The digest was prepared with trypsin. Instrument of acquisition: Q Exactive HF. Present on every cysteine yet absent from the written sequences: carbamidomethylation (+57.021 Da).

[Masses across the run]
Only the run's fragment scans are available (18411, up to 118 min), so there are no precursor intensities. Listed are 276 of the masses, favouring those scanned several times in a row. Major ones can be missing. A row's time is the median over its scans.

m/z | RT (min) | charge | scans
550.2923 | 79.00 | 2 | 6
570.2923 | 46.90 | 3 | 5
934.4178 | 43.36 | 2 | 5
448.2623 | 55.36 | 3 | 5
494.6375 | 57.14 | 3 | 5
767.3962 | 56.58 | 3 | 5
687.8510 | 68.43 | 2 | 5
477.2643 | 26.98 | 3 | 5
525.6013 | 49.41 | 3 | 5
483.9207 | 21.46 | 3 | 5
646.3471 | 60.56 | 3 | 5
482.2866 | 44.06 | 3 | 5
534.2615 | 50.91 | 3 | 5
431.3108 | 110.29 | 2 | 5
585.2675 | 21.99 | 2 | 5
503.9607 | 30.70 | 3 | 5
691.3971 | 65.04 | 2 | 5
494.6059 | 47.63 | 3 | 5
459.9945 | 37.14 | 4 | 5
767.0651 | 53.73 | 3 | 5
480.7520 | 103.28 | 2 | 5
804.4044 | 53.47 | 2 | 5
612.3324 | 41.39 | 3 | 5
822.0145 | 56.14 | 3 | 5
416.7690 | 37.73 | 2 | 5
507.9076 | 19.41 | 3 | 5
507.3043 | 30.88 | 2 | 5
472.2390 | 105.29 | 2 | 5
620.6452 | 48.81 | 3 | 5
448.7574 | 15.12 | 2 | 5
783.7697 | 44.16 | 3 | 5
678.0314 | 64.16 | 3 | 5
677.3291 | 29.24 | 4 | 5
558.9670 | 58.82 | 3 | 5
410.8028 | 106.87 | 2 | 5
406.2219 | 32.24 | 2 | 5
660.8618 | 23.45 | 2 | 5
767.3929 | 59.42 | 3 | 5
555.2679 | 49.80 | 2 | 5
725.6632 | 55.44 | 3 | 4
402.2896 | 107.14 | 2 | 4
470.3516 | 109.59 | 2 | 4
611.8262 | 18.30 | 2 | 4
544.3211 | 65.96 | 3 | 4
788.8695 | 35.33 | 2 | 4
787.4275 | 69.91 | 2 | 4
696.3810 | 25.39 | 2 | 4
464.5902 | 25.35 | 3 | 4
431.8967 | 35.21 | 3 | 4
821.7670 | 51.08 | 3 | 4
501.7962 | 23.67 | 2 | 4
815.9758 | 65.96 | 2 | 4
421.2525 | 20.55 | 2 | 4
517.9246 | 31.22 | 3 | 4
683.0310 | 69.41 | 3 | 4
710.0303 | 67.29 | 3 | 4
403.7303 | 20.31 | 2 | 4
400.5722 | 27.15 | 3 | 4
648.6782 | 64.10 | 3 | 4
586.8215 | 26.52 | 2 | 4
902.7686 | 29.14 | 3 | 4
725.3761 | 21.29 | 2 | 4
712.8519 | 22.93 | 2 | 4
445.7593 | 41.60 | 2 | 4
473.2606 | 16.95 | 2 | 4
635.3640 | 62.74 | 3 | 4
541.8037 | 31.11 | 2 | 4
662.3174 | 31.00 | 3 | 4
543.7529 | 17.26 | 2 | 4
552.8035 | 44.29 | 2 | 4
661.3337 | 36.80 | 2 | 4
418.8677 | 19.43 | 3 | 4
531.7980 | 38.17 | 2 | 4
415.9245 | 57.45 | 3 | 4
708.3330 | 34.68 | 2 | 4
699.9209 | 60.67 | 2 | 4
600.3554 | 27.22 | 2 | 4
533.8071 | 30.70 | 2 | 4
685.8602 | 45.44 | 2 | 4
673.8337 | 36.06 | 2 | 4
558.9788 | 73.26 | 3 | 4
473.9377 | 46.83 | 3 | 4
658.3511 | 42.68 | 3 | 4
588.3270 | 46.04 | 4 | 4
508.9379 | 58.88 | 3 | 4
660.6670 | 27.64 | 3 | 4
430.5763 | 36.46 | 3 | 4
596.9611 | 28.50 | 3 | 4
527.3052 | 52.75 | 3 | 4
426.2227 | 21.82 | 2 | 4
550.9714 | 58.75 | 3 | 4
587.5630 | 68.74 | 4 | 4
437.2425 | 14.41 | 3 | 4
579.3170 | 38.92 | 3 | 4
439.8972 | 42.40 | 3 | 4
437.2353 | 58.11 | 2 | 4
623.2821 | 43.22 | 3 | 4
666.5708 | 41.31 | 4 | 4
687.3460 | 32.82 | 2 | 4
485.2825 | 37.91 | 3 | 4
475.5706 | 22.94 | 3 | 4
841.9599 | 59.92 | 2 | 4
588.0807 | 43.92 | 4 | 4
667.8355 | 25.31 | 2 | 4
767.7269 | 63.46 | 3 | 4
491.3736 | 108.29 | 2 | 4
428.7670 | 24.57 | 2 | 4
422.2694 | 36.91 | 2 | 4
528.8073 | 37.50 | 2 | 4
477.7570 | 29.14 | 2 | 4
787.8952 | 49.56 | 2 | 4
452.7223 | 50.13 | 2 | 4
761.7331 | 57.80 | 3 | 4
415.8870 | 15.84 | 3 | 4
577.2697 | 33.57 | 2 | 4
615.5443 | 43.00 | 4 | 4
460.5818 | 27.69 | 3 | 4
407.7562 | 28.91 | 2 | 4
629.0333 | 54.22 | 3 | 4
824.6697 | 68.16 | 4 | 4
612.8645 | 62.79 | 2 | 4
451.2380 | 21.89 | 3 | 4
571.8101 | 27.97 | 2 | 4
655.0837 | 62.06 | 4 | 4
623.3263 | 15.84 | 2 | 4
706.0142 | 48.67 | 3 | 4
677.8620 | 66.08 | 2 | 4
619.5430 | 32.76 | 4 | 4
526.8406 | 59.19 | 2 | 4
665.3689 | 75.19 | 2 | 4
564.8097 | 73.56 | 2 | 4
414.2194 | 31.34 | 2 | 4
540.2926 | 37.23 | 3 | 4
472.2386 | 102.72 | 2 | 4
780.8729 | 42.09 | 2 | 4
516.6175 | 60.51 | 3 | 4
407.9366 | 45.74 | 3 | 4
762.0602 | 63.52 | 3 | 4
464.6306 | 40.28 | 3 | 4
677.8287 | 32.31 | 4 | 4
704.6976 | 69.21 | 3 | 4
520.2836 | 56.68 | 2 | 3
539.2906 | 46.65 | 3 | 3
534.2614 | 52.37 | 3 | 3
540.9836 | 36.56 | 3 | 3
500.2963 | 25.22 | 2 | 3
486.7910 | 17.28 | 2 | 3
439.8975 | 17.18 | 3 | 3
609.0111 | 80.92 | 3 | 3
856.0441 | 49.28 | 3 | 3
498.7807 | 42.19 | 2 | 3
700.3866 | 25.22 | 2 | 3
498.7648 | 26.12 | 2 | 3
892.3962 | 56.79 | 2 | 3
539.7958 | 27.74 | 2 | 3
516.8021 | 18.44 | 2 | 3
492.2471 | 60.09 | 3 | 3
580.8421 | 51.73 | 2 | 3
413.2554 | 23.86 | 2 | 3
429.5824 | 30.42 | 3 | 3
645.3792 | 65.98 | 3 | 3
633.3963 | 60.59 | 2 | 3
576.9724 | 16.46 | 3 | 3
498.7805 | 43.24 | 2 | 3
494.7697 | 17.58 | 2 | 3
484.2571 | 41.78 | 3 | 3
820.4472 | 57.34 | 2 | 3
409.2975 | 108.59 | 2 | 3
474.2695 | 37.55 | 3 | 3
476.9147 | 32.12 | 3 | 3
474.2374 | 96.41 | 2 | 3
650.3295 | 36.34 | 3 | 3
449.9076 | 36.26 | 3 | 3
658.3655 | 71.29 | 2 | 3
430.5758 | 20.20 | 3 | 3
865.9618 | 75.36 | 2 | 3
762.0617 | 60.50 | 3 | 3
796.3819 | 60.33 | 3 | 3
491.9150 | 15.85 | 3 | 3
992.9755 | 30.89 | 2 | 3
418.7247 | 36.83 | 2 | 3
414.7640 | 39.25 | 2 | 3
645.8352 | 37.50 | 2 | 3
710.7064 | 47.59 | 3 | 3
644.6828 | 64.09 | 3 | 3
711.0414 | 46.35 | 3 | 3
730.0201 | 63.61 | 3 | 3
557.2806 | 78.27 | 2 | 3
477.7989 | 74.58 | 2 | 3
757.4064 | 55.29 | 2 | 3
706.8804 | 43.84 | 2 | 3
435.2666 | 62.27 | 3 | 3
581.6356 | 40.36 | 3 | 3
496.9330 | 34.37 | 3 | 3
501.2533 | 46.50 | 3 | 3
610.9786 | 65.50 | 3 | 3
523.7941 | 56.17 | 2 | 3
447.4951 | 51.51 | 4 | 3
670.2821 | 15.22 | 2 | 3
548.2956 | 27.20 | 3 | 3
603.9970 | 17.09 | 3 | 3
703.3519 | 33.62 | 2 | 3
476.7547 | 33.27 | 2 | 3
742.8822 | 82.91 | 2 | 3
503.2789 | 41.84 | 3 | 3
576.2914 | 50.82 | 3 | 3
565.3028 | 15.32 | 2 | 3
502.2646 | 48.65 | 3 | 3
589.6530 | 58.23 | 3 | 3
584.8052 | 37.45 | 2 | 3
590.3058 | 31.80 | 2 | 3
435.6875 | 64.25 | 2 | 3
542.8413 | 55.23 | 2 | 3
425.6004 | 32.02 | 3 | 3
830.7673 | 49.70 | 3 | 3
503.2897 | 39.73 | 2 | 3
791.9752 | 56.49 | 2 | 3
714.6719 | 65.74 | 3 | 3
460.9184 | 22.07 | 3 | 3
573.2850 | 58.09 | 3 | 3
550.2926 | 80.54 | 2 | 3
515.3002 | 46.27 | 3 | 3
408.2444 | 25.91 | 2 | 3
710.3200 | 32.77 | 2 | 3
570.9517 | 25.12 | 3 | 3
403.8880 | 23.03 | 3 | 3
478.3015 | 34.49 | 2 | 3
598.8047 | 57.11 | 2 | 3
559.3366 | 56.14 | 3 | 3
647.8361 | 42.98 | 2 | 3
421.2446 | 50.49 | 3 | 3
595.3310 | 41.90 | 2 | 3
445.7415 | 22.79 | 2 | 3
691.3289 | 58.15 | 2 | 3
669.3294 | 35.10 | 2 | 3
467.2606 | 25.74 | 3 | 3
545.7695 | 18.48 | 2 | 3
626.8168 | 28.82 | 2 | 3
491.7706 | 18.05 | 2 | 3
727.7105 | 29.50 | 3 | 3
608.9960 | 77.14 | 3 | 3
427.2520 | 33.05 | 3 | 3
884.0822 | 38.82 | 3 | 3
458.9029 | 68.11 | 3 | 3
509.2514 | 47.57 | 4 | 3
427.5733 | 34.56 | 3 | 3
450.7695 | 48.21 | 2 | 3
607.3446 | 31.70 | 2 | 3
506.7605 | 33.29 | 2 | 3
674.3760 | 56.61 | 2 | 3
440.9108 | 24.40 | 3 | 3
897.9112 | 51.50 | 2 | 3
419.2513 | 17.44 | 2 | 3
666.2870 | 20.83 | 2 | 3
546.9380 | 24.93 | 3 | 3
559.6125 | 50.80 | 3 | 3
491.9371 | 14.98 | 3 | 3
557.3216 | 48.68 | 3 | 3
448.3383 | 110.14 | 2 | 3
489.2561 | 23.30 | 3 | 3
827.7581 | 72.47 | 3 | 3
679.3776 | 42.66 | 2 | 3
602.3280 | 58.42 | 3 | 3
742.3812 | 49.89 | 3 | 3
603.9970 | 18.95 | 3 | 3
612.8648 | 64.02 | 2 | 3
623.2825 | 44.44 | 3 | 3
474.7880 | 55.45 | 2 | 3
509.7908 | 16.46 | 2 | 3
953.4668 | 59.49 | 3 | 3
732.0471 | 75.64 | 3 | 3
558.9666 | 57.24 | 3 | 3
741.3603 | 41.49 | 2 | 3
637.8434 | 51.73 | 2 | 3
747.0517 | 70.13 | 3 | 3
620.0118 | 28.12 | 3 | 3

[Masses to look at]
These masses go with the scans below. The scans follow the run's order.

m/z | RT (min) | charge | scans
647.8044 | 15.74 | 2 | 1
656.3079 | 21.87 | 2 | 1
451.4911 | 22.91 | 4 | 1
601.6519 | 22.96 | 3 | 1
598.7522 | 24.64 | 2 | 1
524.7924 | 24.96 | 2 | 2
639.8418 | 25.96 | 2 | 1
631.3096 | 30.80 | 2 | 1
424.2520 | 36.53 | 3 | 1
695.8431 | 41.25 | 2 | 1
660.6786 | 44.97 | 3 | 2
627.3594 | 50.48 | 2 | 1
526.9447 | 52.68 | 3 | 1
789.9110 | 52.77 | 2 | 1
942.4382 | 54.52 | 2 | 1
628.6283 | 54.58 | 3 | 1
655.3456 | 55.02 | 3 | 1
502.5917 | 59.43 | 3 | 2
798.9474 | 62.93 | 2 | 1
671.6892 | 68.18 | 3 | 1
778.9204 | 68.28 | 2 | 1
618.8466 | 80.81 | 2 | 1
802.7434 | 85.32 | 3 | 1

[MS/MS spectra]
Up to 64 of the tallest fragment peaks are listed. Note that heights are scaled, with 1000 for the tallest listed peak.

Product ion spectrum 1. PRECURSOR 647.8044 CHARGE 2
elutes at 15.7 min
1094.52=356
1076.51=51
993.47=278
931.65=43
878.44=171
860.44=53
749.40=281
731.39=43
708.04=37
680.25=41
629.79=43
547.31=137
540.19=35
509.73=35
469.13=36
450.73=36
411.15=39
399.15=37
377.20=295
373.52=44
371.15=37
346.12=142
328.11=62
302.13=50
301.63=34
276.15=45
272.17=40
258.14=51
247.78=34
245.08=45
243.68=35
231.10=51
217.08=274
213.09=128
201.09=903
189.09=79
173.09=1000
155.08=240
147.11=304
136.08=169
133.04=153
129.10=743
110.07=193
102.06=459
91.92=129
Sequence: AETDETTGLTEK (very strong)
Fragment annotation:
mz,ion
147.11,y1
276.15,y2
377.20,y3
547.31,y5
749.40,y7
878.44,y8
993.47,y9
1094.52,y10
201.09,b2
302.13,b3
129.10,y1-H2O
258.14,y2-H2O
731.39,y7-H2O
860.44,y8-H2O
1076.51,y10-H2O
399.15,b4-H2O
173.09,a2
189.09,int TD-CO
213.09,int ET-H2O
217.08,int TD
231.10,int ET
245.08,int DE
328.11,int ETD-H2O
346.12,int ETD
102.06,Imm-E

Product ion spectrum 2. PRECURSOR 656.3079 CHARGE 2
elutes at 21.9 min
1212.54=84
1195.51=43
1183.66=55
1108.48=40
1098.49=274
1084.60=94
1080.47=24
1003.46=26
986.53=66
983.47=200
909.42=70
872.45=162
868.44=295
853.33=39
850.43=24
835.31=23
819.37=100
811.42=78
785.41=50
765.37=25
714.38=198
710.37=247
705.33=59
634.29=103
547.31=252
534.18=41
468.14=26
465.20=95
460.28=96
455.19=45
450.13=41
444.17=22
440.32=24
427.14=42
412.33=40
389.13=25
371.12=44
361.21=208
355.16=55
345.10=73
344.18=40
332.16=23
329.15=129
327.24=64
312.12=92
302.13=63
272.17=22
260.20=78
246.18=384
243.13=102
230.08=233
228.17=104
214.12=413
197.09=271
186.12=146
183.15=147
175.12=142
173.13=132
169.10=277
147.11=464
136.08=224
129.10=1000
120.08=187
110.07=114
Sequence: IETM(ox)NASEWGR selected as M+2 (moderate)
Fragment annotation:
mz,ion
175.12,y1
634.29,y5
705.33,y6
819.37,y7
243.13,b2
344.18,b3
1003.46,y9-CH4SO

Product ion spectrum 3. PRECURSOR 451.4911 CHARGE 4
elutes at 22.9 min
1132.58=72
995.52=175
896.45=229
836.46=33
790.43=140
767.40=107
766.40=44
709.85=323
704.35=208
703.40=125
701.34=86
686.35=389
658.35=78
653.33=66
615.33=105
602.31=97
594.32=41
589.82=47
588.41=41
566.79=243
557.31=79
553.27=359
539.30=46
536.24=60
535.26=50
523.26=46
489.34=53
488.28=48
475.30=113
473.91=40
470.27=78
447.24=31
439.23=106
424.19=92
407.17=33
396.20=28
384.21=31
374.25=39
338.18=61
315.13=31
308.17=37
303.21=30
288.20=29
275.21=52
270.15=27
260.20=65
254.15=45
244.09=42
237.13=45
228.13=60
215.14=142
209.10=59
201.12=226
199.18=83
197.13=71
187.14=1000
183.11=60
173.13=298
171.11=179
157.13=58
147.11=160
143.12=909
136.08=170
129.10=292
Sequence: GITINTAHVEYETAKR (very strong)
Fragment annotation:
mz,ion
303.21,y2
374.25,y3
475.30,y4
767.40,y6
384.21,y6++
896.45,y7
995.52,y8
1132.58,y9
566.79,y9++
602.31,y10++
709.85,y12++
766.40,y13++
171.11,b2
701.34,y12-NH3++
254.15,b3-H2O
143.12,a2
447.24,parent-NH3++++
308.17,int AHV
424.19,int NTAH
136.08,Imm-Y

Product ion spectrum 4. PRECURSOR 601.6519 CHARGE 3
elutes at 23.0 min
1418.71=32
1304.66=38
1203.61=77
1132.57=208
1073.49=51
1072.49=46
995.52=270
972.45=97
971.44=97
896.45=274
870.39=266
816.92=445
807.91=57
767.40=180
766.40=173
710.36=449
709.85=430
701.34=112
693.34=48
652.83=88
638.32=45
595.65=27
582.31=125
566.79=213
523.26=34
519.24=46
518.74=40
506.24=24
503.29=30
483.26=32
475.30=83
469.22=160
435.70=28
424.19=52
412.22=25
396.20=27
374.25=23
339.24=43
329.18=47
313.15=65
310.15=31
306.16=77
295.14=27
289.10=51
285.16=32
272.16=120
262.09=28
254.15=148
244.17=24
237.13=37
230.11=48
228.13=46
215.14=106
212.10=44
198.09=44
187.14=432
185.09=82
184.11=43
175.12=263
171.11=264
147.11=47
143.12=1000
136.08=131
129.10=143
Same neutral mass as scan 3, in a different charge state and at about the same time. The peaks in common include that scan's y4, y6, y7, y8, y9, y9++, y12++ and y13++.
Sequence: GITINTAHVEYETAKR (very strong)
Fragment annotation:
mz,ion
175.12,y1
374.25,y3
475.30,y4
767.40,y6
896.45,y7
995.52,y8
1132.57,y9
566.79,y9++
1203.61,y10
1304.66,y11
652.83,y11++
1418.71,y12
709.85,y12++
766.40,y13++
816.92,y14++
171.11,b2
272.16,b3
701.34,y12-NH3++
807.91,y14-H2O++
254.15,b3-H2O
143.12,a2
244.17,a3
595.65,parent-H2O+++
187.14,int IT-CO
215.14,int IT
228.13,int IN
237.13,int HV
310.15,int TAH
329.18,int TIN
424.19,int NTAH
136.08,Imm-Y
710.36,y12++ isotope

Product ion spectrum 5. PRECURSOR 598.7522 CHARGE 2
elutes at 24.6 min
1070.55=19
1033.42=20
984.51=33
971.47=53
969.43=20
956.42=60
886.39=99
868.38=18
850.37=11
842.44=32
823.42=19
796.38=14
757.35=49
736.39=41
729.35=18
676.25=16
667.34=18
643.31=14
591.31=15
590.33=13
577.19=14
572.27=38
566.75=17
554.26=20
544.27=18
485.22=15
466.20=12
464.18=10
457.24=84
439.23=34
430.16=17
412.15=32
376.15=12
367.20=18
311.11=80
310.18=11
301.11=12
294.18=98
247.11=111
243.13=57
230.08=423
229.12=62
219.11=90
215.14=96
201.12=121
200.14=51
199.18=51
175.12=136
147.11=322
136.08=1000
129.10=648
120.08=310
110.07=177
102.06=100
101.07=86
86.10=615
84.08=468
Sequence: YM(ox)ENADYFK (very strong)
Fragment annotation:
mz,ion
147.11,y1
294.18,y2
457.24,y3
572.27,y4
643.31,y5
757.35,y6
886.39,y7
1033.42,y8
311.11,b2
129.10,y1-H2O
554.26,y4-H2O
868.38,y7-H2O
969.43,y8-CH4SO
247.11,b2-CH4SO
376.15,b3-CH4SO
676.25,b6-CH4SO
566.75,parent-CH4SO++
301.11,int NAD
430.16,int ENAD
464.18,int NADY
84.08,Imm-K-NH3
102.06,Imm-E
120.08,Imm-F
136.08,Imm-Y

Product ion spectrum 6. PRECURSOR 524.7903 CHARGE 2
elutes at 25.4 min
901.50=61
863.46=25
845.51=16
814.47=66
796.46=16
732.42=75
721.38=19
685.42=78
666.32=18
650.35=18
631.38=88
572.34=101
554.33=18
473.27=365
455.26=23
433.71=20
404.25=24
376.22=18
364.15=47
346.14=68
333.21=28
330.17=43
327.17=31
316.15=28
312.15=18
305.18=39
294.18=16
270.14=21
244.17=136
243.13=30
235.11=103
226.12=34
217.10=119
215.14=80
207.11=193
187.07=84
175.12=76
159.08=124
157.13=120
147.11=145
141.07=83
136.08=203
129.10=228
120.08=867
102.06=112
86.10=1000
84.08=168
Sequence: SDLTGAVASVK selected as M+1 (strong)
Fragment annotation:
mz,ion
147.11,y1
333.21,y3
404.25,y4
631.38,y7
732.42,y8
845.51,y9
316.15,b3
129.10,y1-H2O
312.15,int DLT-H2O
330.17,int DLT
84.08,Imm-K-NH3
86.10,Imm-L/I

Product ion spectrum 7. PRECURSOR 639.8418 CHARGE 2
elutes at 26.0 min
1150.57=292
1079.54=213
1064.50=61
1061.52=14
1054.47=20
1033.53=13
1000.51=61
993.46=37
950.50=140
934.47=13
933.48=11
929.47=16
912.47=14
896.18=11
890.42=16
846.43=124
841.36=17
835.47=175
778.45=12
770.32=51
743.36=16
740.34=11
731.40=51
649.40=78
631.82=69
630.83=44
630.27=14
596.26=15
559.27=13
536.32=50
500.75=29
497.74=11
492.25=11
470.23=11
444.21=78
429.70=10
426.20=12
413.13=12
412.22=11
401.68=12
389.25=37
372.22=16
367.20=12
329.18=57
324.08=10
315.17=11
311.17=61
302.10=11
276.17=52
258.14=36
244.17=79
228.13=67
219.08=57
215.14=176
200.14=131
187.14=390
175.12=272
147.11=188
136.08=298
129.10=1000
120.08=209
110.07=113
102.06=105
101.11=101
Sequence: KAEDGELFITR (very strong)
Fragment annotation:
mz,ion
175.12,y1
276.17,y2
389.25,y3
536.32,y4
649.40,y5
778.45,y6
835.47,y7
950.50,y8
1079.54,y9
1150.57,y10
200.14,b2
329.18,b3
444.21,b4
630.27,b6
743.36,b7
890.42,b8
372.22,y3-NH3
1061.52,y9-H2O
311.17,b3-H2O
426.20,b4-H2O
101.11,a1
630.83,parent-H2O++
302.10,int EDG
102.06,Imm-E
120.08,Imm-F

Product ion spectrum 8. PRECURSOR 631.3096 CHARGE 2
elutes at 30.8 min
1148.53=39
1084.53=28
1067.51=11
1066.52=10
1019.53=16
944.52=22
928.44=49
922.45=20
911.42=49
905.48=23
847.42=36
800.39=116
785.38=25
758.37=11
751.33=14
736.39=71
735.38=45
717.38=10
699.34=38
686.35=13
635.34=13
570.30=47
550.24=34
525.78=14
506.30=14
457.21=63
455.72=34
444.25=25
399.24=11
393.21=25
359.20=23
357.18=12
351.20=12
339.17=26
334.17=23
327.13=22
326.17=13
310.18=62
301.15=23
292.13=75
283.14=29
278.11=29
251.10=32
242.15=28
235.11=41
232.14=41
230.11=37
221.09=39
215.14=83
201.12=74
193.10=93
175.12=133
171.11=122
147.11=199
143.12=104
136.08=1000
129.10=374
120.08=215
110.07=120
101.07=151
Sequence: LGYQTELM(ox)YK (very strong)
Fragment annotation:
mz,ion
147.11,y1
310.18,y2
457.21,y3
570.30,y4
699.34,y5
800.39,y6
928.44,y7
1148.53,y9
171.11,b2
334.17,b3
129.10,y1-H2O
393.21,y3-CH4SO
506.30,y4-CH4SO
635.34,y5-CH4SO
736.39,y6-CH4SO
911.42,y7-NH3
455.72,y7-H2O++
1084.53,y9-CH4SO
143.12,a2
193.10,int GY-CO
221.09,int GY
230.11,int QT
292.13,int YQ
101.07,Imm-Q
136.08,Imm-Y

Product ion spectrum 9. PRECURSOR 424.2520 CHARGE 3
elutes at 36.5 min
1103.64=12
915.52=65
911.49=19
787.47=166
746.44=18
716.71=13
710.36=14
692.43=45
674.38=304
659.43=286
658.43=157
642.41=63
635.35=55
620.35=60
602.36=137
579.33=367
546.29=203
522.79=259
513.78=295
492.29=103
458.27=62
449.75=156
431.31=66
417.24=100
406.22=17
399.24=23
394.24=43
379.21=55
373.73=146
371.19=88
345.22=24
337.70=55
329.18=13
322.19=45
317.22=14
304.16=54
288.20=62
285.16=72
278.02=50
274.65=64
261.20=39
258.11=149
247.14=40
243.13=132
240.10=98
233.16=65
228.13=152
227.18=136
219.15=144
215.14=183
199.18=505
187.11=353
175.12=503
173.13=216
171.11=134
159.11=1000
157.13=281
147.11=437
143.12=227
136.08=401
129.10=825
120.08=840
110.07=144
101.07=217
Sequence: LLEQIKELER (very strong)
Fragment annotation:
mz,ion
175.12,y1
304.16,y2
417.24,y3
546.29,y4
674.38,y5
337.70,y5++
787.47,y6
394.24,y6++
915.52,y7
458.27,y7++
522.79,y8++
579.33,y9++
227.18,b2
329.18,y5-NH3++
449.75,y7-NH3++
513.78,y8-H2O++
199.18,a2
371.19,int LEQ
101.07,Imm-Q

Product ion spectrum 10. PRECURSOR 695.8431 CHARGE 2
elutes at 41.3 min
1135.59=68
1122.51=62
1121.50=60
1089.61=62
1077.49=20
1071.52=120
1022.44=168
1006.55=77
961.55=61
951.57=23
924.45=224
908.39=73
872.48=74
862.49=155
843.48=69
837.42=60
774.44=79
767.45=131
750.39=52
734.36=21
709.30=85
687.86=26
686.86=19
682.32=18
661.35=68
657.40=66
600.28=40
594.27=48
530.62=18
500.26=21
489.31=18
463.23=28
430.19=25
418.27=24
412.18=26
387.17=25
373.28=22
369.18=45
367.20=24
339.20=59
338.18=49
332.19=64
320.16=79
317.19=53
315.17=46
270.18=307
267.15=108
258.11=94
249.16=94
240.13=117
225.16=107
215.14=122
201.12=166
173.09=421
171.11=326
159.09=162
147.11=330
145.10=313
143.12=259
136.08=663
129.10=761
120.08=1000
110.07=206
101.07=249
Sequence: GLVVNAQDMMQGK (very strong)
Fragment annotation:
mz,ion
147.11,y1
332.19,y3
463.23,y4
594.27,y5
709.30,y6
908.39,y8
1022.44,y9
1121.50,y10
171.11,b2
270.18,b3
129.10,y1-H2O
315.17,y3-NH3
143.12,a2
101.07,Imm-Q
1122.51,y10 isotope

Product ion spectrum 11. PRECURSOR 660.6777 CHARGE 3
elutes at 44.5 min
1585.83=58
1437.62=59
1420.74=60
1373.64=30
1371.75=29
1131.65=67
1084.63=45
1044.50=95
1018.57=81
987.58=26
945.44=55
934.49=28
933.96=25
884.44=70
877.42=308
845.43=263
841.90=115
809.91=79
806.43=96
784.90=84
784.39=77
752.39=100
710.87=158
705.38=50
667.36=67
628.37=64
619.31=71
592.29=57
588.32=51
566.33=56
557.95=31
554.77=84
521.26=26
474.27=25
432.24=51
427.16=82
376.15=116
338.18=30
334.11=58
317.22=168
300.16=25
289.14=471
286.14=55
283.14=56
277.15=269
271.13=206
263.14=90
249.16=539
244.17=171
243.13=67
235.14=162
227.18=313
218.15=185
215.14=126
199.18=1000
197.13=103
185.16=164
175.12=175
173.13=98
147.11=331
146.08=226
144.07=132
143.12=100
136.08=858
Sequence: LIADM(ox)SSDIFSRPVDVAK (very strong)
Fragment annotation:
mz,ion
147.11,y1
218.15,y2
317.22,y3
432.24,y4
628.37,y6
1018.57,y9
1131.65,y10
566.33,y10++
667.36,y12++
1420.74,y13
710.87,y13++
784.39,y14++
841.90,y15++
877.42,y16++
933.96,y17++
227.18,b2
752.39,y14-CH4SO++
809.91,y15-CH4SO++
845.43,y16-CH4SO++
199.18,a2
286.14,int DVA
300.16,int IAD
334.11,int ADM(ox)
784.90,y14++ isotope

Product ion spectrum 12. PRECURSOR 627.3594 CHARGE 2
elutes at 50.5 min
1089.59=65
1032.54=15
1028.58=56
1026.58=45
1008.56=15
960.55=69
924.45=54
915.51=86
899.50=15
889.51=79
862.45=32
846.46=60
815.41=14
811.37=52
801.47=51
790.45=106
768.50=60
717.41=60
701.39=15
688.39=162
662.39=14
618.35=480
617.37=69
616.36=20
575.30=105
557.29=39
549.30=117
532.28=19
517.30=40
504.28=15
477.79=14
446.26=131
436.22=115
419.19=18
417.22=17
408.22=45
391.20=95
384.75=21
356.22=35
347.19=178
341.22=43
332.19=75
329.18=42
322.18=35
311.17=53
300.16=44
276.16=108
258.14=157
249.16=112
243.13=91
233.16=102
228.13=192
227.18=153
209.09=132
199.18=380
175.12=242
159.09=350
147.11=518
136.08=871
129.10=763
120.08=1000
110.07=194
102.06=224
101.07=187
Sequence: QPLNLLEVAEK (very strong)
Fragment annotation:
mz,ion
147.11,y1
276.16,y2
347.19,y3
446.26,y4
575.30,y5
688.39,y6
801.47,y7
915.51,y8
129.10,y1-H2O
258.14,y2-H2O
329.18,y3-H2O
557.29,y5-H2O
209.09,b2-NH3
322.18,b3-NH3
436.22,b4-NH3
549.30,b5-NH3
662.39,b6-NH3
790.45,b7-H2O
889.51,b8-H2O
960.55,b9-H2O
1089.59,b10-H2O
101.07,a1
618.35,parent-H2O++
300.16,int EVA
341.22,int LNL
356.22,int LLE
102.06,Imm-E

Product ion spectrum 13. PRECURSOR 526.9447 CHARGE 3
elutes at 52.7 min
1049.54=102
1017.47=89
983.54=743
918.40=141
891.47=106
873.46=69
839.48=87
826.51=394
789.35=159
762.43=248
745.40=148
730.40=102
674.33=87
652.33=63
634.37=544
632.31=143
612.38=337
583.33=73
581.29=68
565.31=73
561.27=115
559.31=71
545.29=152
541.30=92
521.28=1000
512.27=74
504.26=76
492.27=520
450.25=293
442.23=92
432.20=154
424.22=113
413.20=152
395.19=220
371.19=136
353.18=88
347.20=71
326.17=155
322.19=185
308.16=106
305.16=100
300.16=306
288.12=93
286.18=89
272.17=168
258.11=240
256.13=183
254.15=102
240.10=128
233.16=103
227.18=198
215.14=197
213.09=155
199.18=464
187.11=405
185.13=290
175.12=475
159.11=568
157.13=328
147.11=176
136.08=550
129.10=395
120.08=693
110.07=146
Sequence: ETISVSAEQLAQFR (very strong)
Fragment annotation:
mz,ion
175.12,y1
322.19,y2
450.25,y3
521.28,y4
634.37,y5
762.43,y6
891.47,y7
1049.54,y9
305.16,y2-NH3
504.26,y4-NH3
745.40,y6-NH3
873.46,y7-H2O
213.09,b2-H2O
326.17,b3-H2O
413.20,b4-H2O
512.27,b5-H2O
288.12,int SAE
353.18,int EQL-H2O
371.19,int EQL
442.23,int AEQL
120.08,Imm-F

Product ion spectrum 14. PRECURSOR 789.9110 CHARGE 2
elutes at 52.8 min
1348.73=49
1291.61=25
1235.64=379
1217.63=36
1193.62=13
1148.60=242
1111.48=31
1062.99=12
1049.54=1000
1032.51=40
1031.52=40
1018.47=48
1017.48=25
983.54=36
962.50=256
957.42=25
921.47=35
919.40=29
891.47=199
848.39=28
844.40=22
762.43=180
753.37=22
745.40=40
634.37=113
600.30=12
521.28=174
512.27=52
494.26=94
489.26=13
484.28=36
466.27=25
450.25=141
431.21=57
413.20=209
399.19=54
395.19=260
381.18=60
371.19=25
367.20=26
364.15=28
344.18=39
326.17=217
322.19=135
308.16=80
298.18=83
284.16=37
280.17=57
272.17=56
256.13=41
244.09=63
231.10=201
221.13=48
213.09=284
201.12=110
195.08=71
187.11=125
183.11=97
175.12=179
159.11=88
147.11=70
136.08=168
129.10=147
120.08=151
The same neutral mass as scan 13, at another charge and at about the same time. Recurring here: scan 13's y1, y2, y3, y4, y5, y6, y7 and y9.
Sequence: ETISVSAEQLAQFR (very strong)
Fragment annotation:
mz,ion
175.12,y1
322.19,y2
450.25,y3
521.28,y4
634.37,y5
762.43,y6
891.47,y7
962.50,y8
1049.54,y9
1148.60,y10
1235.64,y11
1348.73,y12
231.10,b2
344.18,b3
431.21,b4
745.40,y6-NH3
1031.52,y9-H2O
1032.51,y9-NH3
1217.63,y11-H2O
213.09,b2-H2O
326.17,b3-H2O
413.20,b4-H2O
512.27,b5-H2O
159.11,int SV-CO
183.11,int IS-H2O
187.11,int SV
201.12,int IS
371.19,int EQL
120.08,Imm-F

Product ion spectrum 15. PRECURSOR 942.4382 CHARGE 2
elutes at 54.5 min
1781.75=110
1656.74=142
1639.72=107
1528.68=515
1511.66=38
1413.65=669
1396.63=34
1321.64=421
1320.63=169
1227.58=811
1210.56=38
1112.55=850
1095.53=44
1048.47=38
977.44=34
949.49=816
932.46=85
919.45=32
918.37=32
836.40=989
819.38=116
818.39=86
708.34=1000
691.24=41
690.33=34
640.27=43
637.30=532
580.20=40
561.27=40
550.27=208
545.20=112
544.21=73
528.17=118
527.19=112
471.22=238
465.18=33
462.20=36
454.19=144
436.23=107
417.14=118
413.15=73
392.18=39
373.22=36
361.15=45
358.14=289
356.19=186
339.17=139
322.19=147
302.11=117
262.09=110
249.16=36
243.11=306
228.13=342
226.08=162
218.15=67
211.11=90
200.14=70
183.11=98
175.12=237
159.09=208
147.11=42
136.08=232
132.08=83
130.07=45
Sequence: LNQDWDYLQASNNFR (weak); INQDWDYLQASNNFR (weak)
I/L variants: identical fragment masses.
Fragment annotation for the leading candidate:
mz,ion
175.12,y1
322.19,y2
436.23,y3
550.27,y4
637.30,y5
708.34,y6
836.40,y7
949.49,y8
1112.55,y9
1227.58,y10
1413.65,y11
1528.68,y12
1656.74,y13
228.13,b2
356.19,b3
471.22,b4
1048.47,b8
690.33,y6-H2O
818.39,y7-H2O
819.38,y7-NH3
932.46,y8-NH3
1210.56,y10-NH3
1396.63,y11-NH3
1511.66,y12-NH3
1639.72,y13-NH3
211.11,b2-NH3
339.17,b3-NH3
454.19,b4-NH3
640.27,b5-NH3
918.37,b7-NH3
200.14,a2
243.11,int NQ
302.11,int DW
358.14,int NQD
392.18,int DYL
417.14,int DWD
465.18,int WDY
544.21,int NQDW
545.20,int QDWD
580.20,int DWDY
136.08,Imm-Y
159.09,Imm-W

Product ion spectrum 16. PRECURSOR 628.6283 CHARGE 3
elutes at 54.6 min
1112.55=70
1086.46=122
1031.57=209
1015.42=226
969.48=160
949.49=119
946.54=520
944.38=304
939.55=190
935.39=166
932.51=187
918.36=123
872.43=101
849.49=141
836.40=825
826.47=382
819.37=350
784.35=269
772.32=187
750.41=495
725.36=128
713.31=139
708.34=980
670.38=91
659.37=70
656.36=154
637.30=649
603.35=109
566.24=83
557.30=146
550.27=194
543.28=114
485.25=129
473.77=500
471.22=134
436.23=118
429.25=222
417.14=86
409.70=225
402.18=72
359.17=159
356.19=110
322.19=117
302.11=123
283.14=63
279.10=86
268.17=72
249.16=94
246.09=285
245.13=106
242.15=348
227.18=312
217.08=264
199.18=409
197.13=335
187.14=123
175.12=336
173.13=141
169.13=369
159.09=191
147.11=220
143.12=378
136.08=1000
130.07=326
Sequence: LNQDWDYLQASNNFR (weak); INQDWDYLQASNNFR (weak)
I/L variants: identical fragment masses.
Fragment annotation for the leading candidate:
mz,ion
175.12,y1
322.19,y2
436.23,y3
550.27,y4
637.30,y5
708.34,y6
836.40,y7
949.49,y8
1112.55,y9
356.19,b3
471.22,b4
772.32,b6
935.39,b7
819.37,y7-NH3
409.70,y7-H2O++
918.36,b7-NH3
417.14,int DWD
136.08,Imm-Y
159.09,Imm-W

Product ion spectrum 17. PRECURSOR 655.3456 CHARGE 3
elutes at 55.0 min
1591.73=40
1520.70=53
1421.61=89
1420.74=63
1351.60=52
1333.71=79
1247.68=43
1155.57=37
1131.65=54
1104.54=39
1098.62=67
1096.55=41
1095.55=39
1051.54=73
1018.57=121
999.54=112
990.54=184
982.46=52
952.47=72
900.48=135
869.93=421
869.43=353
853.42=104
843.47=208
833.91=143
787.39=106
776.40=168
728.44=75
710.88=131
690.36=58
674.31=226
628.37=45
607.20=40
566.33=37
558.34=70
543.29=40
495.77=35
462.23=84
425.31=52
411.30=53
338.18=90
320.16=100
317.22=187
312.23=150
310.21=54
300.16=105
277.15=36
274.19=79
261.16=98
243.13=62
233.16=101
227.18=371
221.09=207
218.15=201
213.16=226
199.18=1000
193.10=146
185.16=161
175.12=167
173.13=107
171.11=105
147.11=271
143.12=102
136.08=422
Compared with scan 11, the neutral mass is about 16.00 Da lighter. Recurring here: that scan's y2, y3, y6, y9, y10, y10++, y13 and y13++. Moved by the same mass, divided by the ion's charge: scan 11's y14++ to 776.40, y15++ to 833.91, y16++ to 869.43.
Sequence: LIADMSSDIFSRPVDVAK (very strong)
Fragment annotation:
mz,ion
147.11,y1
218.15,y2
317.22,y3
628.37,y6
1018.57,y9
1131.65,y10
566.33,y10++
1333.71,y12
1420.74,y13
710.88,y13++
776.40,y14++
833.91,y15++
869.43,y16++
227.18,b2
199.18,a2
300.16,int IAD
869.93,y16++ isotope

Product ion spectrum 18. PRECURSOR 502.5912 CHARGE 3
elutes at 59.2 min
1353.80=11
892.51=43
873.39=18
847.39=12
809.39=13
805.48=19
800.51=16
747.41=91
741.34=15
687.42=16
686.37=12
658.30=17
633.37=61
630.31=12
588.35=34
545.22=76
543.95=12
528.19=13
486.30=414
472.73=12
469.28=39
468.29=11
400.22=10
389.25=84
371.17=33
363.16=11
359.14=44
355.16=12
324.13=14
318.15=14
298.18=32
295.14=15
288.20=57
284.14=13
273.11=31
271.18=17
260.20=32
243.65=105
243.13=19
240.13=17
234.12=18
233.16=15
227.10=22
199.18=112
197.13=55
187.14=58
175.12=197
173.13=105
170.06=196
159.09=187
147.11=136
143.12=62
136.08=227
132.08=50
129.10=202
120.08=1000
Sequence: WPGGM(ox)LTNFPTIR (very strong)
Fragment annotation:
mz,ion
175.12,y1
288.20,y2
389.25,y3
486.30,y4
243.65,y4++
633.37,y5
747.41,y6
284.14,b2
545.22,b5
658.30,b6
873.39,b8
271.18,y2-NH3
468.29,y4-H2O
469.28,y4-NH3
741.34,b7-H2O
809.39,b8-CH4SO
630.31,a6
318.15,int GM(ox)L
359.14,int PGGM(ox)
363.16,int TNF
120.08,Imm-F
159.09,Imm-W

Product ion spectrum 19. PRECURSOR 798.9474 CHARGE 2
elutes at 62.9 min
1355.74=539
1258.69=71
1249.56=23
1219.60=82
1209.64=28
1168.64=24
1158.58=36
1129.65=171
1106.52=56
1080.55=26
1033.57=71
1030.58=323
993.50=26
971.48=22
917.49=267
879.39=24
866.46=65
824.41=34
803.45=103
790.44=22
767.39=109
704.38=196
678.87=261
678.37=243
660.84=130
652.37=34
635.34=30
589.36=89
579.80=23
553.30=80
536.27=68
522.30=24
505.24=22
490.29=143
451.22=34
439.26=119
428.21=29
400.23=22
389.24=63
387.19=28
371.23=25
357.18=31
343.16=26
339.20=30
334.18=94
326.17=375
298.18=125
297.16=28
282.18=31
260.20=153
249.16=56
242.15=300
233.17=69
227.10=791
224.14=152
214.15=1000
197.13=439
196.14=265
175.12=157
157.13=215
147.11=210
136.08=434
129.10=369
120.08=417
Sequence: QIPEVLNVDVTELK (very strong)
Fragment annotation:
mz,ion
147.11,y1
260.20,y2
389.24,y3
490.29,y4
589.36,y5
704.38,y6
803.45,y7
917.49,y8
1030.58,y9
1129.65,y10
1258.69,y11
1355.74,y12
678.37,y12++
242.15,b2
339.20,b3
129.10,y1-H2O
371.23,y3-H2O
224.14,b2-H2O
451.22,b4-NH3
214.15,a2
227.10,int PE
326.17,int PEV
428.21,int NVDV
439.26,int IPEV
553.30,int PEVLN
652.37,int PEVLNV
678.87,y12++ isotope

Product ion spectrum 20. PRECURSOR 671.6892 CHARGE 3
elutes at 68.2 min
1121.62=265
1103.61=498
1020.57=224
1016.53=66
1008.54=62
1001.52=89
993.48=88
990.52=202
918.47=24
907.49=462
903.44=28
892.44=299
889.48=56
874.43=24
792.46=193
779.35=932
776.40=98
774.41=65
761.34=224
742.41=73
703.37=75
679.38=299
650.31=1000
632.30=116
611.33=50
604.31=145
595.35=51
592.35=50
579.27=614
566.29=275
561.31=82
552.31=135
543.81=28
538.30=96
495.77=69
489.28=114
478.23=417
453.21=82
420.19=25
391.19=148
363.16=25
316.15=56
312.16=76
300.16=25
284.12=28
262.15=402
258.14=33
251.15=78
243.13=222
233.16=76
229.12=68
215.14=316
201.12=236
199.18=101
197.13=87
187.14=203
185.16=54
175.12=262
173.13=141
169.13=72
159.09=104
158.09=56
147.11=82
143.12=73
Sequence: no confident match

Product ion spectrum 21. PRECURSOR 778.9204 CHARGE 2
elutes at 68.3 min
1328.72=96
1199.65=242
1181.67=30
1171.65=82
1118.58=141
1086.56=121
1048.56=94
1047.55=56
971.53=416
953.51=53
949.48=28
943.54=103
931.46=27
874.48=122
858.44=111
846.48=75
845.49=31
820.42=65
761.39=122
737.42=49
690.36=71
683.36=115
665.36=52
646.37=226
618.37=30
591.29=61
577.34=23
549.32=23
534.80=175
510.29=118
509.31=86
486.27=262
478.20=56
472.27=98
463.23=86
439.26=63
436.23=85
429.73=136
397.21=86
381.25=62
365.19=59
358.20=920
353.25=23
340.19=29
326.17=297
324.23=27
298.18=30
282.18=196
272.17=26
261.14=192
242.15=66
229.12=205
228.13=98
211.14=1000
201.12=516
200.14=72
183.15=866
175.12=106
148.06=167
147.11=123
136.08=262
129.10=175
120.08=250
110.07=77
Sequence: DLPLAVQHPDIPLE (very strong)
Fragment annotation:
mz,ion
148.06,y1
261.14,y2
358.20,y3
683.36,y6
820.42,y7
1047.55,y9
1118.58,y10
1328.72,y12
229.12,b2
326.17,b3
439.26,b4
510.29,b5
737.42,b7
874.48,b8
971.53,b9
486.27,b9++
1086.56,b10
1199.65,b11
340.19,y3-H2O
931.46,y8-NH3
953.51,b9-H2O
201.12,a2
298.18,a3
846.48,a8
943.54,a9
1171.65,a11
183.15,int LP-CO
200.14,int VQ-CO
211.14,int LP
228.13,int VQ
282.18,int PLA
324.23,int LPL
365.19,int VQH
381.25,int PLAV
436.23,int AVQH
463.23,int HPDI
478.20,int QHPD
509.31,int PLAVQ
646.37,int PLAVQH
110.07,Imm-H

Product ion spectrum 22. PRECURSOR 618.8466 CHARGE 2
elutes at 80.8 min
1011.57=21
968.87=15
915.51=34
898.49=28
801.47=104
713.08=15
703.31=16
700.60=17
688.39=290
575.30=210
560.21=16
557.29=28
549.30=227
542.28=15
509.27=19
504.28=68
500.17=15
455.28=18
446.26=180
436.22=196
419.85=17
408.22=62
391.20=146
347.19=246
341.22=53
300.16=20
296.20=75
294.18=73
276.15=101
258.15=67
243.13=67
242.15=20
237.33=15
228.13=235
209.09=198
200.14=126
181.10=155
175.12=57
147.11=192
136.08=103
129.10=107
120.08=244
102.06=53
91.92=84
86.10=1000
Relative to scan 12, the neutral mass is about 17.03 Da lighter. Shared peaks include scan 12's y1, y2, y3, y4, y5, y6, y7 and y8.
Sequence: (pyro)-QPLNLLEVAEK (very strong)
Fragment annotation:
mz,ion
147.11,y1
276.15,y2
347.19,y3
446.26,y4
575.30,y5
688.39,y6
801.47,y7
915.51,y8
209.09,b2
436.22,b4
549.30,b5
129.10,y1-H2O
258.15,y2-H2O
557.29,y5-H2O
898.49,y8-NH3
1011.57,y9-NH3
181.10,a2
294.18,a3
408.22,a4
200.14,int LN-CO
228.13,int LN
243.13,int LE
300.16,int EVA
341.22,int LNL
455.28,int LLEV
86.10,Imm-L/I
102.06,Imm-E

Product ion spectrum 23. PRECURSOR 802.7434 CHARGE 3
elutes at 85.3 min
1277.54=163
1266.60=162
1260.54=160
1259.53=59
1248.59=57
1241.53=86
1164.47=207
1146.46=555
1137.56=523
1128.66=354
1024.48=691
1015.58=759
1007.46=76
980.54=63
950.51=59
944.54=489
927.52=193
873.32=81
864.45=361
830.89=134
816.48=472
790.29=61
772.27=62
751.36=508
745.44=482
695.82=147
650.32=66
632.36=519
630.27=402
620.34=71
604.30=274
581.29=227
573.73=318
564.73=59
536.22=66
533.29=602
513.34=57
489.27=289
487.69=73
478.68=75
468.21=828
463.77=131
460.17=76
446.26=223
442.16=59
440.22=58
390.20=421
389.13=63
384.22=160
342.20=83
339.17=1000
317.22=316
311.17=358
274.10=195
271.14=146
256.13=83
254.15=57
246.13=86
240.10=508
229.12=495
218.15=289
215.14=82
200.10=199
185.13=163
Sequence: TGDDAGDGTTTATILAQAIVSEGLK selected as M+1 (very strong)
Fragment annotation:
mz,ion
317.22,y3
446.26,y4
533.29,y5
632.36,y6
745.44,y7
816.48,y8
944.54,y9
1015.58,y10
1128.66,y11
274.10,b3
389.13,b4
460.17,b5
790.29,b9
1164.47,b13
1277.54,b14
927.52,y9-NH3
463.77,y9-H2O++
442.16,b5-H2O
772.27,b9-H2O
873.32,b10-H2O
1146.46,b13-H2O
1259.53,b14-H2O
271.14,int AQA
384.22,int LAQA
1260.54,b14-H2O isotope

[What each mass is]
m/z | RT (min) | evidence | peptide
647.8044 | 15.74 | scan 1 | AETDETTGLTEK
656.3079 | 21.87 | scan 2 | IETM(ox)NASEWGR selected as M+2 (uncertain)
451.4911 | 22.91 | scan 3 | GITINTAHVEYETAKR
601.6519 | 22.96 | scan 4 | GITINTAHVEYETAKR
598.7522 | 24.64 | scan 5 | YM(ox)ENADYFK
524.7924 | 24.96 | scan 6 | SDLTGAVASVK selected as M+1
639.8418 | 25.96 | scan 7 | KAEDGELFITR
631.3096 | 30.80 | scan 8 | LGYQTELM(ox)YK
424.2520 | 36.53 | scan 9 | LLEQIKELER
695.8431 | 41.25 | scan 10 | GLVVNAQDMMQGK
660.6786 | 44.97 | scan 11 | LIADM(ox)SSDIFSRPVDVAK
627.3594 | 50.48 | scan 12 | QPLNLLEVAEK
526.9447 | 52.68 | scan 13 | ETISVSAEQLAQFR
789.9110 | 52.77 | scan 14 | ETISVSAEQLAQFR
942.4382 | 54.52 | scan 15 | LNQDWDYLQASNNFR (I or L uncertain)
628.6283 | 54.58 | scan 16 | LNQDWDYLQASNNFR (I or L uncertain)
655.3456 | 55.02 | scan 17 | LIADMSSDIFSRPVDVAK
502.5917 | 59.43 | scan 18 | WPGGM(ox)LTNFPTIR
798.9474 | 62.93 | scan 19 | QIPEVLNVDVTELK
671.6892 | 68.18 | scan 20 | unknown
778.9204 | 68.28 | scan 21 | DLPLAVQHPDIPLE
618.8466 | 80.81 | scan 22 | (pyro)-QPLNLLEVAEK
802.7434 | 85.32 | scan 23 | TGDDAGDGTTTATILAQAIVSEGLK selected as M+1